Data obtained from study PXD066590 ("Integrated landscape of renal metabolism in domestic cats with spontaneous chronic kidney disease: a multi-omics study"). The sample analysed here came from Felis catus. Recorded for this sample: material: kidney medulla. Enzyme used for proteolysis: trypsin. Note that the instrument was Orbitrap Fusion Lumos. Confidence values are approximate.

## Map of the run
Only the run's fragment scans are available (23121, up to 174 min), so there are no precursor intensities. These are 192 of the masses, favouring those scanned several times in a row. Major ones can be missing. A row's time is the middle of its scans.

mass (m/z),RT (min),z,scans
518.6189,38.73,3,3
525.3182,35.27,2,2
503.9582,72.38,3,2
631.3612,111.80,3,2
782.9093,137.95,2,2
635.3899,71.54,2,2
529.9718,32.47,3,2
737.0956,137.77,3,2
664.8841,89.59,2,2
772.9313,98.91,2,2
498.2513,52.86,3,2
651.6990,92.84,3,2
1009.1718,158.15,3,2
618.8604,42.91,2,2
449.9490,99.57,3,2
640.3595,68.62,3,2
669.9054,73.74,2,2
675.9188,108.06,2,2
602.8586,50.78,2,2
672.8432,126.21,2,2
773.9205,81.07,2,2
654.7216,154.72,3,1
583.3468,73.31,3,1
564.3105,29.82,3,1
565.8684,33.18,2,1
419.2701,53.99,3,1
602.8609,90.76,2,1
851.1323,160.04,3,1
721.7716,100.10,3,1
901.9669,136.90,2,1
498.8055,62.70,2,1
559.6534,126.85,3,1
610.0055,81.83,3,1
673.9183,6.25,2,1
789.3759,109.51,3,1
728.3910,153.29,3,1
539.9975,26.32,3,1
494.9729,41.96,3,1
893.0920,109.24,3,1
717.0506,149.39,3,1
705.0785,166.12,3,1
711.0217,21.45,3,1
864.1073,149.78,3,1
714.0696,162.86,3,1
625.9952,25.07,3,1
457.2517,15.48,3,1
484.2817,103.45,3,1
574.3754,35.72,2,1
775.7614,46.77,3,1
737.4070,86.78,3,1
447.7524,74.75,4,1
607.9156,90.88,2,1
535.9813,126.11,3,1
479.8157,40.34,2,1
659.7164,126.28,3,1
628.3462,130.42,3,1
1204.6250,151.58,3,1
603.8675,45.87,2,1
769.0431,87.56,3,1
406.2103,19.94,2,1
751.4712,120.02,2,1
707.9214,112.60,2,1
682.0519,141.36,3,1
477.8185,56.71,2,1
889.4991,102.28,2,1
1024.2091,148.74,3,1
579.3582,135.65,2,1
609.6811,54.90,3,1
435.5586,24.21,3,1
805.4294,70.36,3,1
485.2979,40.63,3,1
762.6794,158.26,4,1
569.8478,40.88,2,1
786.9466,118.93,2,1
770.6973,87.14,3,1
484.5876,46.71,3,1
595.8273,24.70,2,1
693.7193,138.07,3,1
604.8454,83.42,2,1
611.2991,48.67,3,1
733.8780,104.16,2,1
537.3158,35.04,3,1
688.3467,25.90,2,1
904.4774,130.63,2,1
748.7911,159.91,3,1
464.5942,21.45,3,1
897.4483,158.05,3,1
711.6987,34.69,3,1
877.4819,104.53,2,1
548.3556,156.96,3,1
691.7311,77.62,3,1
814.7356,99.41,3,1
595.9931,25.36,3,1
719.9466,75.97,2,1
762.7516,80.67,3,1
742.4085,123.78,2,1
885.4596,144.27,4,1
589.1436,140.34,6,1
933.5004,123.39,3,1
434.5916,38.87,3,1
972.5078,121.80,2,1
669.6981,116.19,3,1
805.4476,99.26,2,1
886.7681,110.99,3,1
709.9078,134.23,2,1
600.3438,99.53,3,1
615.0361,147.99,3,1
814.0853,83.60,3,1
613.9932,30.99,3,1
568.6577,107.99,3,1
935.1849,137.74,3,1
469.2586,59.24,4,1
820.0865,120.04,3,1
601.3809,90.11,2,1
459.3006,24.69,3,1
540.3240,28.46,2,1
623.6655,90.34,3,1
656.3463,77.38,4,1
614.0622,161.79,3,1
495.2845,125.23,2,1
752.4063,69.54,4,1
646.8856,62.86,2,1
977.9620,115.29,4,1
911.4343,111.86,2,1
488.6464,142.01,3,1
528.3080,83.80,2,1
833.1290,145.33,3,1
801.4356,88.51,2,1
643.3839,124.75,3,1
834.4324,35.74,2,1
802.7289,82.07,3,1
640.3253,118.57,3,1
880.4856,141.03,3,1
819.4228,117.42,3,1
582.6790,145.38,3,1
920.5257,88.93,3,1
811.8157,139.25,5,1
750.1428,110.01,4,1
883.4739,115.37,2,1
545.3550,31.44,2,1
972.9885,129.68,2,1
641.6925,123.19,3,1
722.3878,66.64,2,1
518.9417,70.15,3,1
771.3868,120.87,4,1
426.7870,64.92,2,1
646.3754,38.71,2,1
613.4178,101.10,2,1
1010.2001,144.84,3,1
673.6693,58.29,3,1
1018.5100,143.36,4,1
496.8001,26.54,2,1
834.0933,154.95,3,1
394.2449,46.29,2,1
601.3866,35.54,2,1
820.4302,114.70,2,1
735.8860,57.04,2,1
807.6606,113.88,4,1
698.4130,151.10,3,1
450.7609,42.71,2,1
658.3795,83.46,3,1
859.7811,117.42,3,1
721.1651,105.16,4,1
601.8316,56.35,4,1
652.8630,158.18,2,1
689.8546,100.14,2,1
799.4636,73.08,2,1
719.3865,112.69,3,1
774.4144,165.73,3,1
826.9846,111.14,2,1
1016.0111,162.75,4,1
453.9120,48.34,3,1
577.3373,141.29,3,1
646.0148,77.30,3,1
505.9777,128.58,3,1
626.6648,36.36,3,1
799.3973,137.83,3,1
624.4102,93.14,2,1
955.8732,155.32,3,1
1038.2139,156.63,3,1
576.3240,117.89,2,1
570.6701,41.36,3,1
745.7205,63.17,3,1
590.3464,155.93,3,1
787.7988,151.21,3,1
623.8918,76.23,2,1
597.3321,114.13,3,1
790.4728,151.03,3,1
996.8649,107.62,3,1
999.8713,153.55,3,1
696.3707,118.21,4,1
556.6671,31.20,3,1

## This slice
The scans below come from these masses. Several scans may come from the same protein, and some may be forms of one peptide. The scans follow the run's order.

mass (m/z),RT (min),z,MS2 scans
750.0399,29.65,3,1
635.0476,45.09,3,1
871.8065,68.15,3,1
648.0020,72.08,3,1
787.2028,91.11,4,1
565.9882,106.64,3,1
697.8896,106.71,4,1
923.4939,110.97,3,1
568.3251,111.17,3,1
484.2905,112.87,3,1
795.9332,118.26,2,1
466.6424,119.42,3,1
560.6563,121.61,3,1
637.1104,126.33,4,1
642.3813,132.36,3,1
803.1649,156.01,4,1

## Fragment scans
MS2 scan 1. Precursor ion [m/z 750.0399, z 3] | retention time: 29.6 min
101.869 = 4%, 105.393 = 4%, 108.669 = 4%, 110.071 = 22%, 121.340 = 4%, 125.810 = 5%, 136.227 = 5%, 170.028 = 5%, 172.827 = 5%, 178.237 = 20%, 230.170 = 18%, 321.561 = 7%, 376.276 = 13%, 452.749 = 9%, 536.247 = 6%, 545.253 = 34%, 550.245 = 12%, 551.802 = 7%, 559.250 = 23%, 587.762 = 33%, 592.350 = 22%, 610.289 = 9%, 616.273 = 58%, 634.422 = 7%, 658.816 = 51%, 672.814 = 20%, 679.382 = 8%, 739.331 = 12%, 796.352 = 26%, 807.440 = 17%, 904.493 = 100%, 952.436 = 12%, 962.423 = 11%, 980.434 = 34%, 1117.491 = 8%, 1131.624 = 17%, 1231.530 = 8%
Proposed peptide: (tmt)-YGC(cam)EGPSHGGLPGASSEK(tmt)
P(correct): 0.99
Not ruled out: none
From: RHD domain-containing protein (NFKB2, A0ABI7X9V2)
Interpreted peaks: {"110.071": "Imm-H", "230.170": "whole tag", "376.276": "y1", "452.749": "y7++", "550.245": "b8-H2O++", "559.250": "b8++", "587.762": "b9++", "592.350": "y3", "610.289": "b3", "616.273": "b10++", "672.814": "b11++", "679.382": "y4", "739.331": "b4", "796.352": "b5", "807.440": "y6", "904.493": "y7", "952.436": "a7", "962.423": "b7-H2O", "980.434": "b7", "1117.491": "b8", "1131.624": "y10", "1231.530": "b10"}

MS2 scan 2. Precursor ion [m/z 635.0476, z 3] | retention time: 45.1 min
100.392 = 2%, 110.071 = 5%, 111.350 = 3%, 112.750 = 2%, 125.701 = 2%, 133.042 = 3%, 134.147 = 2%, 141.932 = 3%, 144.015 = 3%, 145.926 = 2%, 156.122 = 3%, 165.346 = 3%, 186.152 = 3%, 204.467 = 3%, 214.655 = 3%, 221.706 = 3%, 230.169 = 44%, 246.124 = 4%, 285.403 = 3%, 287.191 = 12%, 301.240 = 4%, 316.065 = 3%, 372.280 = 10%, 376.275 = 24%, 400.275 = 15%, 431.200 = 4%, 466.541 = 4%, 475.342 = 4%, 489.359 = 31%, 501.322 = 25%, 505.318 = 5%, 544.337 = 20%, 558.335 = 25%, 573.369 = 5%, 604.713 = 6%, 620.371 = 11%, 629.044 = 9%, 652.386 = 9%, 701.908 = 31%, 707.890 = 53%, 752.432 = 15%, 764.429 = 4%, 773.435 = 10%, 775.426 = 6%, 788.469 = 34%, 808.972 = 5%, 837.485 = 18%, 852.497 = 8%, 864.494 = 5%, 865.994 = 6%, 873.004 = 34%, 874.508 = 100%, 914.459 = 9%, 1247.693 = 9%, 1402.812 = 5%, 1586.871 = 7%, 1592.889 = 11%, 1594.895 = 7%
Proposed peptide: (tmt)-GITPC(cam)K(tmt)PSDIK(tmt)
P(correct): 0.99
Not ruled out: none
From: Dihydroxyacetone phosphate acyltransferase (GNPAT, A0ABI7XL19)
Interpreted peaks: {"133.042": "Imm-C(cam)", "230.169": "whole tag", "287.191": "b1", "372.280": "a2", "376.275": "y1", "400.275": "b2", "489.359": "y2", "501.322": "b3", "558.335": "b6++", "573.369": "y6++", "629.044": "prec-H2O+++", "701.908": "y8++", "707.890": "b9++", "752.432": "y9++", "764.429": "b10++", "788.469": "y5", "808.972": "y10++", "914.459": "int PC(cam)K(tmt)PSD", "1402.812": "y8"}

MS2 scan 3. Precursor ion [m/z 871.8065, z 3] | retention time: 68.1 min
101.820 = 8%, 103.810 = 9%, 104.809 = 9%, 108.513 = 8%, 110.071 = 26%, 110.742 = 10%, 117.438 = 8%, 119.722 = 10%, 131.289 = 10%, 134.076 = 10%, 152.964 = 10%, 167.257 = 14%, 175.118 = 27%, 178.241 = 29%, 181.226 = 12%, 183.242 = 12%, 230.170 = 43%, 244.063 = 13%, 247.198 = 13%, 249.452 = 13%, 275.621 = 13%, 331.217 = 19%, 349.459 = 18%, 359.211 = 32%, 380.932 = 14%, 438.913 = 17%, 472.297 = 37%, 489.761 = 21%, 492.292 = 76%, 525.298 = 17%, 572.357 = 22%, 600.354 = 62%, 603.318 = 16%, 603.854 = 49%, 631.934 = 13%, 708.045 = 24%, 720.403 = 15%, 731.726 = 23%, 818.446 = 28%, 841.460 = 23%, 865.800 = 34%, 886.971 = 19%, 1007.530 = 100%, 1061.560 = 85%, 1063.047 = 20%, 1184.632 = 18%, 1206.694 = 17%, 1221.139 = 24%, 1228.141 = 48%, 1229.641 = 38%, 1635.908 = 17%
Proposed peptide: (tmt)-ELQPGSHVQSDK(tmt)EIDAFVR
P(correct): 0.99
Not ruled out: none
From: Choline dehydrogenase (CHDH, A0ABI7ZAN6)
Interpreted peaks: {"110.071": "Imm-H", "175.118": "y1", "230.170": "whole tag", "331.217": "a1", "359.211": "b1", "472.297": "b2", "489.761": "b7++", "492.292": "y4", "572.357": "a3", "600.354": "b3", "603.854": "y8++", "720.403": "y6", "818.446": "y12++", "841.460": "b6", "865.800": "prec-H2O+++", "886.971": "y13++", "1007.530": "y16++", "1061.560": "b15++", "1063.047": "y17-NH3++", "1206.694": "y8"}

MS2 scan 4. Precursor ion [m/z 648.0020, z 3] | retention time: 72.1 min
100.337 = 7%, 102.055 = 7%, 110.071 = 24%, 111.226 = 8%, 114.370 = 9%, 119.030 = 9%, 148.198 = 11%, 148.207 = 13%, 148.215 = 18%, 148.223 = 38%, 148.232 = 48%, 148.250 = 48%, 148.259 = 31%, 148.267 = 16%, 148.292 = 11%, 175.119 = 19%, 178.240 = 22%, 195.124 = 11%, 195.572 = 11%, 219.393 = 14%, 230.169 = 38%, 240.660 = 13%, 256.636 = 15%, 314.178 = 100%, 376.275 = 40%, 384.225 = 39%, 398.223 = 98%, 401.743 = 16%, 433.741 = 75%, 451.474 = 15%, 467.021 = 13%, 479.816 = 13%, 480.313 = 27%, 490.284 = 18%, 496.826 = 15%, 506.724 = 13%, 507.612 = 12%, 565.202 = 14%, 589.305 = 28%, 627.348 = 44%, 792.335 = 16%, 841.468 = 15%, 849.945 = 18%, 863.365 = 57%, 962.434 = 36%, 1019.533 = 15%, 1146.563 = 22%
Proposed peptide: (tmt)-IHM(ox)PAALVANLC(cam)DDR via the M+1 peak
P(correct): 0.99
Not ruled out: none
From: Choline dehydrogenase (CHDH, A0ABI7ZAN6)
Interpreted peaks: {"110.071": "Imm-H", "175.119": "y1", "230.169": "whole tag", "240.660": "b2++", "314.178": "b3++", "398.223": "b5++", "433.741": "b6++", "480.313": "b2", "490.284": "b7++", "565.202": "y4", "627.348": "b3", "792.335": "y6", "863.365": "y7", "962.434": "y8", "1146.563": "y10"}

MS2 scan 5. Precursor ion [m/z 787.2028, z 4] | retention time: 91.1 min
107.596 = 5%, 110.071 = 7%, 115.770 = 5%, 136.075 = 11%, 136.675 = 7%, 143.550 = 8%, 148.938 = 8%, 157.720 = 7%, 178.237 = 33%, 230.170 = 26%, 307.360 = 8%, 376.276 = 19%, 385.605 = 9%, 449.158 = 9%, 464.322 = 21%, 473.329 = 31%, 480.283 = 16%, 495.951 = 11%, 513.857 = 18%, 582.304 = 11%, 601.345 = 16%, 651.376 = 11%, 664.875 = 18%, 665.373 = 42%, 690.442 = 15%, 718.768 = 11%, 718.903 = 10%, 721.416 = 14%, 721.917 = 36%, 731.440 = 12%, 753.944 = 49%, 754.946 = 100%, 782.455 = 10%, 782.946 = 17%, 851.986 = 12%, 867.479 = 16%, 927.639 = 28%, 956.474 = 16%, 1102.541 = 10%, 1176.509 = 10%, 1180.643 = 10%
Proposed peptide: (tmt)-K(tmt)NEELEQLYQEQEVPK(tmt)PK(tmt)
P(correct): 0.99
Not ruled out: none
From: pyridoxal 5'-phosphate synthase (PNPO, A0ABI8AJ43)
Interpreted peaks: {"136.075": "Imm-Y", "230.170": "whole tag", "376.276": "y1", "464.322": "y4++", "473.329": "y2", "480.283": "b4++", "513.857": "y5++", "601.345": "b6++", "665.373": "b7++", "721.917": "b8++", "782.946": "prec-NH3++++", "867.479": "b10++", "927.639": "y4"}

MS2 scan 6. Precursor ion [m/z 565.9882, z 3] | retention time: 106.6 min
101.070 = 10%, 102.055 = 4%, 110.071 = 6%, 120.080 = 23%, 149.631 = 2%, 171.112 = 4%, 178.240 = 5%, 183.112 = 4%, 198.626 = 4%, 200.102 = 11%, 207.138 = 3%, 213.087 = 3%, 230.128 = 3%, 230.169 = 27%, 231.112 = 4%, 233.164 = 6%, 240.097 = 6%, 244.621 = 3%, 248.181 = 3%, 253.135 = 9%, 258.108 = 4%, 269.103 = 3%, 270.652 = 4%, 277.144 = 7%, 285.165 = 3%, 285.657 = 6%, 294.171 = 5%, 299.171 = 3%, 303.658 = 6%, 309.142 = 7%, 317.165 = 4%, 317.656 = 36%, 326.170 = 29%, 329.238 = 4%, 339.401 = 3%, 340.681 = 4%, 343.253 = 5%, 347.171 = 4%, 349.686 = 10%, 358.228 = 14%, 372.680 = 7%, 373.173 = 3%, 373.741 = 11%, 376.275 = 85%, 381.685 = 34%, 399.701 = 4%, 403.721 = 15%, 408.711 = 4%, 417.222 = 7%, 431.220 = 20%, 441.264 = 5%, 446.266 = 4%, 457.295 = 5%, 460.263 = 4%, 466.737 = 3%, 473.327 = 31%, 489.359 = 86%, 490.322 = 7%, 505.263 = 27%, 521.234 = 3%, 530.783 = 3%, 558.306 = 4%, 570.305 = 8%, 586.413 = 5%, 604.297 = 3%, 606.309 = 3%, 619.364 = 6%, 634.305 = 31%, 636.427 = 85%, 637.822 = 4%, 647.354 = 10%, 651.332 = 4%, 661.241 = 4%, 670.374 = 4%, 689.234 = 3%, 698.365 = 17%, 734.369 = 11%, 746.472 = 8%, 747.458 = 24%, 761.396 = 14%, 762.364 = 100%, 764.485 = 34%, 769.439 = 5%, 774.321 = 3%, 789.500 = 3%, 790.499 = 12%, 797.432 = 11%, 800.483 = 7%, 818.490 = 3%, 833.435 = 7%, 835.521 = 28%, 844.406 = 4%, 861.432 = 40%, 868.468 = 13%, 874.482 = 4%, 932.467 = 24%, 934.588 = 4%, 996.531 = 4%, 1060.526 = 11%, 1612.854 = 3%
Proposed peptide: (tmt)-QM(ox)EQVAQFLK(tmt)
P(correct): 0.99
Not ruled out: none
From: Transgelin (TAGLN, A0ABI8ADB1)
Interpreted peaks: {"101.070": "Imm-Q", "102.055": "Imm-E", "120.080": "Imm-F", "171.112": "int VA", "200.102": "int AQ", "230.169": "whole tag", "240.097": "int EQ-H2O", "258.108": "int EQ", "299.171": "int QVA", "347.171": "int AQF", "358.228": "b1", "376.275": "y1", "441.264": "b2-CH4SO", "489.359": "y2", "505.263": "b2", "570.305": "b3-CH4SO", "606.309": "a3", "634.305": "b3", "636.427": "y3", "698.365": "b4-CH4SO", "734.369": "a4", "746.472": "y4-H2O", "747.458": "y4-NH3", "762.364": "b4", "764.485": "y4", "797.432": "b5-CH4SO", "818.490": "y5-NH3", "833.435": "a5", "835.521": "y5", "844.406": "b5-NH3", "861.432": "b5", "868.468": "b6-CH4SO", "932.467": "b6", "934.588": "y6", "996.531": "b7-CH4SO", "1060.526": "b7"}
Further peaks fit a co-eluting peptide: (tmt)-ASSTANLIFEDC(cam)HIPK(tmt), 4+, precursor 566.06. Ions: y2 473.327, y3 586.413, b5 647.354, b6 761.396, b7 874.482

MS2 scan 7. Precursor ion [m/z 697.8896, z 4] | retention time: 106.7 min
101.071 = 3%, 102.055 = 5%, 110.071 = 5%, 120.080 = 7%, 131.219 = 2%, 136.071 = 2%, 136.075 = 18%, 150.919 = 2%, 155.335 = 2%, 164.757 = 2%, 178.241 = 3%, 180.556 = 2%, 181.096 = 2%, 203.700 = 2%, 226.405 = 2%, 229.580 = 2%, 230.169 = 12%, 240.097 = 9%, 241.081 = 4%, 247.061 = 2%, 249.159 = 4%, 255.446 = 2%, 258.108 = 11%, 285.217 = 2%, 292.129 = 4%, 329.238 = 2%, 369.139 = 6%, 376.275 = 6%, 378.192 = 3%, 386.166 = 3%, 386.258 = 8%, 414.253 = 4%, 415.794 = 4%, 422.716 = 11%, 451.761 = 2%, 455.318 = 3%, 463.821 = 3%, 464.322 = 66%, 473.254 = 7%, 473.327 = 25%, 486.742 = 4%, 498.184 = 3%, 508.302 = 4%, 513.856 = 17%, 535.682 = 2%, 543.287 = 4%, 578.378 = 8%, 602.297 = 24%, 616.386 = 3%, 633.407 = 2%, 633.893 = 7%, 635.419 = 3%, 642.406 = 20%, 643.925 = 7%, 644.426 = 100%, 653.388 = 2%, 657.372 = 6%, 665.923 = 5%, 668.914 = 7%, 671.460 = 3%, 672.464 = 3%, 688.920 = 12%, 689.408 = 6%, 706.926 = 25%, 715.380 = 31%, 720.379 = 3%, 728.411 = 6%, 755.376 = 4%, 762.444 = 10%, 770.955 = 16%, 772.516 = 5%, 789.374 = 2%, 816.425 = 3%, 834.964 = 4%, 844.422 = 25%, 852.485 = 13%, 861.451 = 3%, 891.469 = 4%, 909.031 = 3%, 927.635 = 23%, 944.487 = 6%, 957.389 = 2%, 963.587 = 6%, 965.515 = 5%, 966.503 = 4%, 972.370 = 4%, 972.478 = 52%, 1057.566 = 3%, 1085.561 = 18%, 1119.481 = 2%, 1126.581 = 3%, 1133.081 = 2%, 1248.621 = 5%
Compared with scan 5, this peptide measures about 357.25 Da lighter. Recurring here: that scan's y1, y2, y4, y4++ and y5++.
Proposed peptide: (tmt)-NEELEQLYQEQEVPK(tmt)PK(tmt)
P(correct): 0.99
Not ruled out: none
From: pyridoxal 5'-phosphate synthase (PNPO, A0ABI8AJ43)
Interpreted peaks: {"101.071": "Imm-Q", "102.055": "Imm-E", "136.075": "Imm-Y", "230.169": "whole tag", "240.097": "int EQ-H2O", "258.108": "int EQ", "292.129": "int YQ", "376.275": "y1", "386.166": "int QEQ", "415.794": "y3++", "455.318": "y2-H2O", "464.322": "y4++", "473.254": "b2", "473.327": "y2", "513.856": "y5++", "578.378": "y6++", "602.297": "b3", "633.893": "y7-NH3++", "642.406": "y7++", "706.926": "y8++", "715.380": "b4", "762.444": "y9-NH3++", "770.955": "y9++", "816.425": "a5", "844.422": "b5", "852.485": "y10++", "909.031": "y11++", "927.635": "y4", "944.487": "a6", "972.478": "b6", "1057.566": "a7", "1085.561": "b7", "1248.621": "b8"}
Further peaks fit a co-eluting peptide: (tmt)-IQADAYFSPIHSQLDR, 3+, precursor 697.37. Ions: b4 657.372, b5 728.411, y6 755.376, b6 891.469, y8 965.515

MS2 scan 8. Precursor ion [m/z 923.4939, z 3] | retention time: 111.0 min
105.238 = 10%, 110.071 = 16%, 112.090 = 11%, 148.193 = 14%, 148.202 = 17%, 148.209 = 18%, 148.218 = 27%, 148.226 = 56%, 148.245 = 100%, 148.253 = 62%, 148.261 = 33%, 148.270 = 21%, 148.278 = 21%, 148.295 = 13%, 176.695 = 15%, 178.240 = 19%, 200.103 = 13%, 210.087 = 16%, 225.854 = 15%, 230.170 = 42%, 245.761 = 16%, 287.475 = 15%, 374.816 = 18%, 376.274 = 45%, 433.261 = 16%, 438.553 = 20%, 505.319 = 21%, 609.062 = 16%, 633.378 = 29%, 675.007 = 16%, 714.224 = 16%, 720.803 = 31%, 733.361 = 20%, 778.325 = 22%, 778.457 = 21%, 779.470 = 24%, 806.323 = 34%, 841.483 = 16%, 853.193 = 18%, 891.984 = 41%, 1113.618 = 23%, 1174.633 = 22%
Proposed peptide: no peptide assigned

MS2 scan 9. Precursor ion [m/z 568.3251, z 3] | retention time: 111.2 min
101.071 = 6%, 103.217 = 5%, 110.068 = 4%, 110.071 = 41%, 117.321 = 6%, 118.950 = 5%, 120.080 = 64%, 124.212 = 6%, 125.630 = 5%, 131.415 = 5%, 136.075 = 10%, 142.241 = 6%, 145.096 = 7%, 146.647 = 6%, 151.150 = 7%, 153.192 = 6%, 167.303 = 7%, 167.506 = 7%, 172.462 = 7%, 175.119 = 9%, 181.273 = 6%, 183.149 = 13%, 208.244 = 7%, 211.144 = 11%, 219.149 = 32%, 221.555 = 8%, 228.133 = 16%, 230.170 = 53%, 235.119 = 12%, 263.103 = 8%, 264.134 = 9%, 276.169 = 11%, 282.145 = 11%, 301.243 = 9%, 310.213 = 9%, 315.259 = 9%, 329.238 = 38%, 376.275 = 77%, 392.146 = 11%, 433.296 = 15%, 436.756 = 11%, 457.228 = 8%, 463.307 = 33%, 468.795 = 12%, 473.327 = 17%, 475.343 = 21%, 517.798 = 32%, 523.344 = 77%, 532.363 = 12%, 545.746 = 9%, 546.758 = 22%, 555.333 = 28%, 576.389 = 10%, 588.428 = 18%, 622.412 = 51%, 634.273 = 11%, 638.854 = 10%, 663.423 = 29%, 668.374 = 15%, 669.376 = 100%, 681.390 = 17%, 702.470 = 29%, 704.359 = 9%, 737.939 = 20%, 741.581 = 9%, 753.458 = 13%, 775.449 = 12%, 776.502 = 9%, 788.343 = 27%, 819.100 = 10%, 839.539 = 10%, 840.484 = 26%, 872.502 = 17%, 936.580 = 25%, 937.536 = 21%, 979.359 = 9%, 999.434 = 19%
Proposed peptide: (tmt)-VPENPPSMVFK(tmt)
P(correct): 0.99
Not ruled out: none
From: Transgelin (TAGLN, A0ABI8ADB1)
Interpreted peaks: {"120.080": "Imm-F", "230.170": "whole tag", "264.134": "int PPS-H2O", "282.145": "int PPS", "301.243": "a1", "329.238": "b1", "376.275": "y1", "517.798": "y7++", "523.344": "y2", "555.333": "b3", "622.412": "y3", "669.376": "b4", "753.458": "y4", "840.484": "y5", "937.536": "y6"}

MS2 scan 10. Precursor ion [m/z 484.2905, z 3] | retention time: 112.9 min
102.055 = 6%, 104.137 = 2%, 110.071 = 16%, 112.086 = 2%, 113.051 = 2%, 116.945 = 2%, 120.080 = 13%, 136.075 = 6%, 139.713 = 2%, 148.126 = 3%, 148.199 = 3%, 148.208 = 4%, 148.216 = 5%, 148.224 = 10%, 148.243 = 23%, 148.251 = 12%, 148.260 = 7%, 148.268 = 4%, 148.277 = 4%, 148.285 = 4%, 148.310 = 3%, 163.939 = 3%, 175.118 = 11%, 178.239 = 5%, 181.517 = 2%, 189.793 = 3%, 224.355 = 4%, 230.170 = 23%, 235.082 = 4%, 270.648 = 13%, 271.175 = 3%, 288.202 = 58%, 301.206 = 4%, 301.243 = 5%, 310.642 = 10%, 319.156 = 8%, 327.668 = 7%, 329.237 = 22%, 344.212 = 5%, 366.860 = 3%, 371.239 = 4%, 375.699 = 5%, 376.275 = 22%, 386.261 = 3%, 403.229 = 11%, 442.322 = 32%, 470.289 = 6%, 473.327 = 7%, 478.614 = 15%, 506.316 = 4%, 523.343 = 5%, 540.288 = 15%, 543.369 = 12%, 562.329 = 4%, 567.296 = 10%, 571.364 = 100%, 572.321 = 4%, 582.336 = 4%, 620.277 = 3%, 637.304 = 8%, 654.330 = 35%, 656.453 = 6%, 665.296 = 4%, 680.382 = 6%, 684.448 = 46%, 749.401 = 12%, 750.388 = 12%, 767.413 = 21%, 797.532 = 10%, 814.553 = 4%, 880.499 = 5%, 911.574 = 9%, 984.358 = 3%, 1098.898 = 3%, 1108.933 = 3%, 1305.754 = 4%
Proposed peptide: (tmt)-VLEILNHDLR
P(correct): 0.99
Not ruled out: none
From: Lariat debranching enzyme C-terminal domain-containing protein (DBR1, A0ABI7Y9H4)
Interpreted peaks: {"102.055": "Imm-E", "110.071": "Imm-H", "112.086": "Imm-R-NH3", "175.118": "y1", "230.170": "whole tag", "270.648": "y4++", "271.175": "y2-NH3", "288.202": "y2", "301.243": "a1", "319.156": "y5-NH3++", "327.668": "y5++", "329.237": "b1", "375.699": "y6-NH3++", "403.229": "y3", "442.322": "b2", "478.614": "prec-NH3+++", "540.288": "y4", "543.369": "a3", "571.364": "b3", "582.336": "b8++", "637.304": "y5-NH3", "654.330": "y5", "656.453": "a4", "684.448": "b4", "749.401": "y6-H2O", "750.388": "y6-NH3", "767.413": "y6", "797.532": "b5", "880.499": "y7", "911.574": "b6"}

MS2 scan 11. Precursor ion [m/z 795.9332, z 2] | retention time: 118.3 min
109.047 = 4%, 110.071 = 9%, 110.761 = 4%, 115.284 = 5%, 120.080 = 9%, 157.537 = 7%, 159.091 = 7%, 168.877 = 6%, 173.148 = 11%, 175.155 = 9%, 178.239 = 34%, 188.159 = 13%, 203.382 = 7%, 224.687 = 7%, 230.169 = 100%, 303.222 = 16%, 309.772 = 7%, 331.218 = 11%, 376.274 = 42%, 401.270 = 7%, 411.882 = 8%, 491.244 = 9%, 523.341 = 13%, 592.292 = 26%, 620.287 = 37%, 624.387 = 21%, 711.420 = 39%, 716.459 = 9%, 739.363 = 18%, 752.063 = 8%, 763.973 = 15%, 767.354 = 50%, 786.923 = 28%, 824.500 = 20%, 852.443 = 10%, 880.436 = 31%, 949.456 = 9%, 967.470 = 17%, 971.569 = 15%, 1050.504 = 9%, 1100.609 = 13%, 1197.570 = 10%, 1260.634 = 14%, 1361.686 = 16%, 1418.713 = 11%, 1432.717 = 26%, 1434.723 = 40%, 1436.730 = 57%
Proposed peptide: (tmt)-TC(cam)EFLSTFK(tmt)
P(correct): 0.99
Not ruled out: none
From: Serpin domain-containing protein (SERPINB9, A0ABI7XTT4)
Interpreted peaks: {"120.080": "Imm-F", "230.169": "whole tag", "303.222": "a1", "331.218": "b1", "376.274": "y1", "491.244": "b2", "523.341": "y2", "592.292": "a3", "620.287": "b3", "624.387": "y3", "711.420": "y4", "739.363": "a4", "767.354": "b4", "786.923": "prec-H2O++", "824.500": "y5", "852.443": "a5", "880.436": "b5", "949.456": "b6-H2O", "967.470": "b6", "971.569": "y6", "1050.504": "b7-H2O", "1100.609": "y7", "1197.570": "b8-H2O", "1260.634": "y8"}

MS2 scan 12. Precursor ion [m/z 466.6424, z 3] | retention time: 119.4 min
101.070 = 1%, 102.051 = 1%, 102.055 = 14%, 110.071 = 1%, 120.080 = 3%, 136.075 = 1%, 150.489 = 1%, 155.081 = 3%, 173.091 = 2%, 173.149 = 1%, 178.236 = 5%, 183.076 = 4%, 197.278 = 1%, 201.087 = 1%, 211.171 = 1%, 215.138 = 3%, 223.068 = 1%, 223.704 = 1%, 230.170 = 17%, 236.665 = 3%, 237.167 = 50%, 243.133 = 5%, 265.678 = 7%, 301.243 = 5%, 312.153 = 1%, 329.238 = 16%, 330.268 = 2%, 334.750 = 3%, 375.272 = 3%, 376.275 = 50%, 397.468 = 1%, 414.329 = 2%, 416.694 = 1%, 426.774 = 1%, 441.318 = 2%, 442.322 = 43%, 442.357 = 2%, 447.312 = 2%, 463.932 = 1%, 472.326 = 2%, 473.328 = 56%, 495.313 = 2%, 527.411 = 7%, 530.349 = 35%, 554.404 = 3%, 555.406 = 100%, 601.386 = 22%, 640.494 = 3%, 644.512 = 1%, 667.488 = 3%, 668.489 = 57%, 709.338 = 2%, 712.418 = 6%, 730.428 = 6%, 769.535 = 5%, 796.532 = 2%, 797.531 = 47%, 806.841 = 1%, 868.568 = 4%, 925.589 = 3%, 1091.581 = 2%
Proposed peptide: (tmt)-VLLLEAGPK(tmt)
P(correct): 0.99
Not ruled out: none
From: Choline dehydrogenase (CHDH, A0ABI7ZAN6)
Interpreted peaks: {"102.055": "Imm-E", "155.081": "int GP", "173.091": "int EA-CO", "183.076": "int EA-H2O", "201.087": "int EA", "215.138": "int LE-CO", "230.170": "whole tag", "237.167": "y2++", "243.133": "int LE", "265.678": "y3++", "301.243": "a1", "329.238": "b1", "376.275": "y1", "414.329": "a2", "442.322": "b2", "473.328": "y2", "527.411": "a3", "530.349": "y3", "555.406": "b3", "601.386": "y4", "640.494": "a4", "668.489": "b4", "712.418": "y5-H2O", "730.428": "y5", "769.535": "a5", "797.531": "b5", "868.568": "b6", "925.589": "b7"}

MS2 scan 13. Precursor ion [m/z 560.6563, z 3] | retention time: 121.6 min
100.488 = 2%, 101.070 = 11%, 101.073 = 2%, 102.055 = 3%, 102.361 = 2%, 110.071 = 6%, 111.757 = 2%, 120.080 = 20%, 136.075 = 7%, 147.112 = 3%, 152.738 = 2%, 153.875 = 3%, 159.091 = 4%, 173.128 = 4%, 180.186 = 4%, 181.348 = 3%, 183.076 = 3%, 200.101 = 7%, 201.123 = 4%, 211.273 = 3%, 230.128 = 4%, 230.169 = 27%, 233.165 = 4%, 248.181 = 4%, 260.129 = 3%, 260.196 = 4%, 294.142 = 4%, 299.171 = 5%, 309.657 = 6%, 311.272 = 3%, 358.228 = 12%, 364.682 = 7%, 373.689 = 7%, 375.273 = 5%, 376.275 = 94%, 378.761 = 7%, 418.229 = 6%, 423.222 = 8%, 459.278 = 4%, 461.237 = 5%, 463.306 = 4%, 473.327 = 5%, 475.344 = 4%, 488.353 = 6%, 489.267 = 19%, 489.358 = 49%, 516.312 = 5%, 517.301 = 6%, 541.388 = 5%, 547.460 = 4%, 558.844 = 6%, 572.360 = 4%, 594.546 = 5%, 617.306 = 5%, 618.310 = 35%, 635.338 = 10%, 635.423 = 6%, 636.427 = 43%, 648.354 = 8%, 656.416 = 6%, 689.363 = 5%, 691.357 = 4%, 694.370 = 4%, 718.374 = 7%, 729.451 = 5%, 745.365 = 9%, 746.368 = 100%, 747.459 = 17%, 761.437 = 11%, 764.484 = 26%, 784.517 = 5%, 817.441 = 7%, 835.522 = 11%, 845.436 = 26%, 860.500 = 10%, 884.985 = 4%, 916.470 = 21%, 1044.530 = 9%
Relative to scan 6, this peptide measures about 16.00 Da lighter. Shared peaks include scan 6's b1, y1, y2, y3, y4 and y5. Moved by the same mass: that scan's b2 to 489.267, b3 to 618.310, b4 to 746.368, b5 to 845.436, b6 to 916.470.
Proposed peptide: (tmt)-QMEQVAQFLK(tmt)
P(correct): 0.99
Not ruled out: none
From: Transgelin (TAGLN, A0ABI8ADB1)
Interpreted peaks: {"101.070": "Imm-Q", "102.055": "Imm-E", "120.080": "Imm-F", "200.101": "int AQ", "230.169": "whole tag", "299.171": "int QVA", "358.228": "b1", "376.275": "y1", "489.267": "b2", "489.358": "y2", "618.310": "b3", "636.427": "y3", "718.374": "a4", "746.368": "b4", "747.459": "y4-NH3", "764.484": "y4", "817.441": "a5", "835.522": "y5", "845.436": "b5", "916.470": "b6", "1044.530": "b7"}

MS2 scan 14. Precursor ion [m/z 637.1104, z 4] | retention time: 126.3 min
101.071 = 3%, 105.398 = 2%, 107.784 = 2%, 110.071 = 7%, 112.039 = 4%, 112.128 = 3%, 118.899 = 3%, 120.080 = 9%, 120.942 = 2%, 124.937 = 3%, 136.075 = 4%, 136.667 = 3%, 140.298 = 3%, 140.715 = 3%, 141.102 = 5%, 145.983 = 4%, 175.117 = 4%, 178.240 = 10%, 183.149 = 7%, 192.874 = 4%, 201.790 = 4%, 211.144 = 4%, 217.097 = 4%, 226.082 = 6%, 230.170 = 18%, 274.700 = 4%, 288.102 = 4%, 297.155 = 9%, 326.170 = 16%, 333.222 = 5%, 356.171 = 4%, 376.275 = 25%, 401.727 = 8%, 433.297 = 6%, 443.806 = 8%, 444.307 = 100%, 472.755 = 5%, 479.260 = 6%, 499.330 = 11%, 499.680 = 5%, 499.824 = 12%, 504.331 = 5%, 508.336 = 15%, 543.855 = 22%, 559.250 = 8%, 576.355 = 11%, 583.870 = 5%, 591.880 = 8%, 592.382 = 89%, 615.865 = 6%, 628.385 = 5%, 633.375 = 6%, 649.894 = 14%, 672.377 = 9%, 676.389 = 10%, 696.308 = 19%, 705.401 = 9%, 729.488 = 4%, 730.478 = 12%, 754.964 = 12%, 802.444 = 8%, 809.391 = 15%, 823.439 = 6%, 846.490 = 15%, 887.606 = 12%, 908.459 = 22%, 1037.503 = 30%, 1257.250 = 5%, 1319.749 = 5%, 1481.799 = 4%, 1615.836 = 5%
Proposed peptide: (ac)-SNPFAHLVEPLDPAQPGK(tmt)K(tmt)
P(correct): 0.99
Not ruled out: none
From: Iron-responsive element-binding protein 1 (ACO1, A0ABI7X6T6)
Interpreted peaks: {"101.071": "Imm-Q", "110.071": "Imm-H", "120.080": "Imm-F", "183.149": "int PL-CO", "211.144": "int PL", "226.082": "b2-H2O", "230.170": "whole tag", "297.155": "int PAQ", "326.170": "int VEP", "356.171": "int FAH", "376.275": "y1", "444.307": "y4++", "479.260": "int HLVE", "499.824": "y5-NH3++", "508.336": "y5++", "543.855": "y6++", "559.250": "b5", "583.870": "y7-NH3++", "592.382": "y7++", "649.894": "y8++", "696.308": "b6", "754.964": "y10++", "809.391": "b7", "887.606": "y4", "908.459": "b8", "1037.503": "b9"}

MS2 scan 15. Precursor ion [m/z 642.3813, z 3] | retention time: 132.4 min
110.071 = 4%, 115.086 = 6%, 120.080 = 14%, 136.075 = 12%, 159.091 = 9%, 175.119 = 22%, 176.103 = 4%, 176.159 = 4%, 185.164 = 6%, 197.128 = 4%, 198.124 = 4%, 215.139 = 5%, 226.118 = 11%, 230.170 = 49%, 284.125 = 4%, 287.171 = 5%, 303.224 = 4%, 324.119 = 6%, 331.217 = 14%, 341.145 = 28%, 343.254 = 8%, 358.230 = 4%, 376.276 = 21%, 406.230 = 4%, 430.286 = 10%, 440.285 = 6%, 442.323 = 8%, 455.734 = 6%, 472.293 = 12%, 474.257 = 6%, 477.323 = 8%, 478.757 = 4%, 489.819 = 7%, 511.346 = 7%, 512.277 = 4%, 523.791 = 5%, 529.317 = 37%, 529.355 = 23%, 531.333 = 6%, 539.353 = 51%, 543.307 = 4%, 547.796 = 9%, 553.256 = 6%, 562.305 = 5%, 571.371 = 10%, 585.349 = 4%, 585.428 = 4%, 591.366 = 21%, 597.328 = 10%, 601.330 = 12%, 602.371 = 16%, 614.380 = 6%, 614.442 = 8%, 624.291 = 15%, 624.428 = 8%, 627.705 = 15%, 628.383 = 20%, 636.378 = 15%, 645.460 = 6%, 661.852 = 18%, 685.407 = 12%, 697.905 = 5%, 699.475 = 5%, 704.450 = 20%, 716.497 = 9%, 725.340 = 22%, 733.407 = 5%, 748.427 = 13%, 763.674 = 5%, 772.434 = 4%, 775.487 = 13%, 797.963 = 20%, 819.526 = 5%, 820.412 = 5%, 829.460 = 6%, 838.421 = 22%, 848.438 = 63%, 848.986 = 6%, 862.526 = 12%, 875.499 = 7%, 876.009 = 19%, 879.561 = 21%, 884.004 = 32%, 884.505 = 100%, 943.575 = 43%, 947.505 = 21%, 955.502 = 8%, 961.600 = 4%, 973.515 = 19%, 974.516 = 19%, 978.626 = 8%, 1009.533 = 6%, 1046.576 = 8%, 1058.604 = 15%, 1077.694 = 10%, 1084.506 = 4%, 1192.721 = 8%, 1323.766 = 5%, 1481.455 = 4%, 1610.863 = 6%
Proposed peptide: unidentified

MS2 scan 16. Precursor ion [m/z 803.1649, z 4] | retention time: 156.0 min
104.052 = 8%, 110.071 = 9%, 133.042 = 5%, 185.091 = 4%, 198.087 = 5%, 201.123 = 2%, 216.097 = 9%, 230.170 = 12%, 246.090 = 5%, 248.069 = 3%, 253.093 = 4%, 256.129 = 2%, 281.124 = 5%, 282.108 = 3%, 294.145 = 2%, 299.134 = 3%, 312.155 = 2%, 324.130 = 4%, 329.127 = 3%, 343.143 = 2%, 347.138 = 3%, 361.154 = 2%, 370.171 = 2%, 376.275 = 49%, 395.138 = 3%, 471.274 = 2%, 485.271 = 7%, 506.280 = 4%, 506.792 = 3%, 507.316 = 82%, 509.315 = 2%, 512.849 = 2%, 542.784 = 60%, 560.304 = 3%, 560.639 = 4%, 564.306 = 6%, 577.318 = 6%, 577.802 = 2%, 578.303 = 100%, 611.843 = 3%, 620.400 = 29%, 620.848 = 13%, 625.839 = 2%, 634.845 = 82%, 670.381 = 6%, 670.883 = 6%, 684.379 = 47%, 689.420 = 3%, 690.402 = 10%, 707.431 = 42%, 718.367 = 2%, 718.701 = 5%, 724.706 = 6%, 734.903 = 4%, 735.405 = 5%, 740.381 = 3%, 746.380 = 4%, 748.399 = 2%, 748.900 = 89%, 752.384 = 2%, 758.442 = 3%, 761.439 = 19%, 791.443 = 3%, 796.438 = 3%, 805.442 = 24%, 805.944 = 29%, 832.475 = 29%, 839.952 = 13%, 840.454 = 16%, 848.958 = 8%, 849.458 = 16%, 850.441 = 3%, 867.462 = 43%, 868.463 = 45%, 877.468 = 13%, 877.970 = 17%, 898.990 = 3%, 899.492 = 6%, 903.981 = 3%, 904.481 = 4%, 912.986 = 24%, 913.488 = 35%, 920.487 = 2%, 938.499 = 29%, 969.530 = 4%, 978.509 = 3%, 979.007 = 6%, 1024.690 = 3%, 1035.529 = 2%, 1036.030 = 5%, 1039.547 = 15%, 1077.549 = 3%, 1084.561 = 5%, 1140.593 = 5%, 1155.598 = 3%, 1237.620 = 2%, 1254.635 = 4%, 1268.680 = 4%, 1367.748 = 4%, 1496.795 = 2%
Proposed peptide: (tmt)-FEALAAHDALVELSGAMNTTAC(cam)SLMK(tmt)
P(correct): 0.99
Not ruled out: none
From: Fumarate hydratase, mitochondrial (FH, A0ABI7WHS5)
Interpreted peaks: {"104.052": "Imm-M", "110.071": "Imm-H", "133.042": "Imm-C(cam)", "198.087": "int NT-H2O", "201.123": "int LS", "216.097": "int NT", "230.170": "whole tag", "246.090": "int MN", "248.069": "int C(cam)S", "253.093": "int HD", "324.130": "int AHD", "329.127": "int MNT-H2O", "343.143": "int C(cam)SL-H2O", "347.138": "int MNT", "361.154": "int C(cam)SL", "376.275": "y1", "485.271": "b7++", "506.280": "b2", "507.316": "y2", "542.784": "b8++", "577.318": "b3", "578.303": "b9++", "620.400": "y3", "625.839": "b10-H2O++", "634.845": "b10++", "684.379": "b11++", "689.420": "y4-H2O", "690.402": "b4", "707.431": "y4", "748.900": "b12++", "761.439": "b5", "796.438": "b13-H2O++", "805.442": "b13++", "805.944": "b13++ iso1", "832.475": "b6", "839.952": "b14-H2O++", "840.454": "b14-H2O++ iso1", "848.958": "b14++", "849.458": "y5-H2O", "850.441": "y5-NH3", "867.462": "y5", "868.463": "b15-H2O++", "877.468": "b15++", "877.970": "b15++ iso1", "903.981": "b16-H2O++", "904.481": "b16-H2O++ iso1", "912.986": "b16++", "913.488": "b16++ iso1", "920.487": "y6-H2O", "938.499": "y6", "969.530": "b7", "978.509": "b17++", "979.007": "b17++ iso1", "1035.529": "b18++", "1036.030": "b18++ iso1", "1039.547": "y7", "1077.549": "b19-NH3++", "1084.561": "b8", "1140.593": "y8", "1155.598": "b9", "1237.620": "y9-NH3", "1254.635": "y9", "1268.680": "b10", "1367.748": "b11", "1496.795": "b12"}

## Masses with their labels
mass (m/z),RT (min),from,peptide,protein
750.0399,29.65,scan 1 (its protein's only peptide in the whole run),(tmt)-YGC(cam)EGPSHGGLPGASSEK(tmt),NFKB2 (rests on one peptide)
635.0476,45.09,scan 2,(tmt)-GITPC(cam)K(tmt)PSDIK(tmt),GNPAT
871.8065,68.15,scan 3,(tmt)-ELQPGSHVQSDK(tmt)EIDAFVR,CHDH
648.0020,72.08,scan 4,(tmt)-IHM(ox)PAALVANLC(cam)DDR via the M+1 peak,CHDH
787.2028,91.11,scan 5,(tmt)-K(tmt)NEELEQLYQEQEVPK(tmt)PK(tmt),PNPO
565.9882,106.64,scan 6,(tmt)-QM(ox)EQVAQFLK(tmt),TAGLN
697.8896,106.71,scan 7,(tmt)-NEELEQLYQEQEVPK(tmt)PK(tmt),PNPO
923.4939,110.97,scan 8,no label,-
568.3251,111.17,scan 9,(tmt)-VPENPPSMVFK(tmt),TAGLN
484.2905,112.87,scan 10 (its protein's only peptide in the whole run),(tmt)-VLEILNHDLR,DBR1 (rests on one peptide)
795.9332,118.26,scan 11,(tmt)-TC(cam)EFLSTFK(tmt),SERPINB9
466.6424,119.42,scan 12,(tmt)-VLLLEAGPK(tmt),CHDH
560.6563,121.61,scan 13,(tmt)-QMEQVAQFLK(tmt),TAGLN
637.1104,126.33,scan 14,(ac)-SNPFAHLVEPLDPAQPGK(tmt)K(tmt),ACO1
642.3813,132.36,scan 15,no label,-
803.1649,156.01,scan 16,(tmt)-FEALAAHDALVELSGAMNTTAC(cam)SLMK(tmt),"Fumarate hydratase, mitochondrial (A0ABI7WHS5)"

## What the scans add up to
- Scans 3, 4 and 12: 3 peptides of Choline dehydrogenase (CHDH, A0ABI7ZAN6). These scans cover residues 97-105, 118-132 and 515-533 of its 624 residues.
- Scans 5 and 7: 2 peptides of pyridoxal 5'-phosphate synthase (PNPO, A0ABI8AJ43). These scans cover residues 186-203 of its 260 residues.
- Scans 6, 9 and 13: 2 peptides of Transgelin (TAGLN, A0ABI8ADB1). These scans cover residues 108-128 of its 230 residues.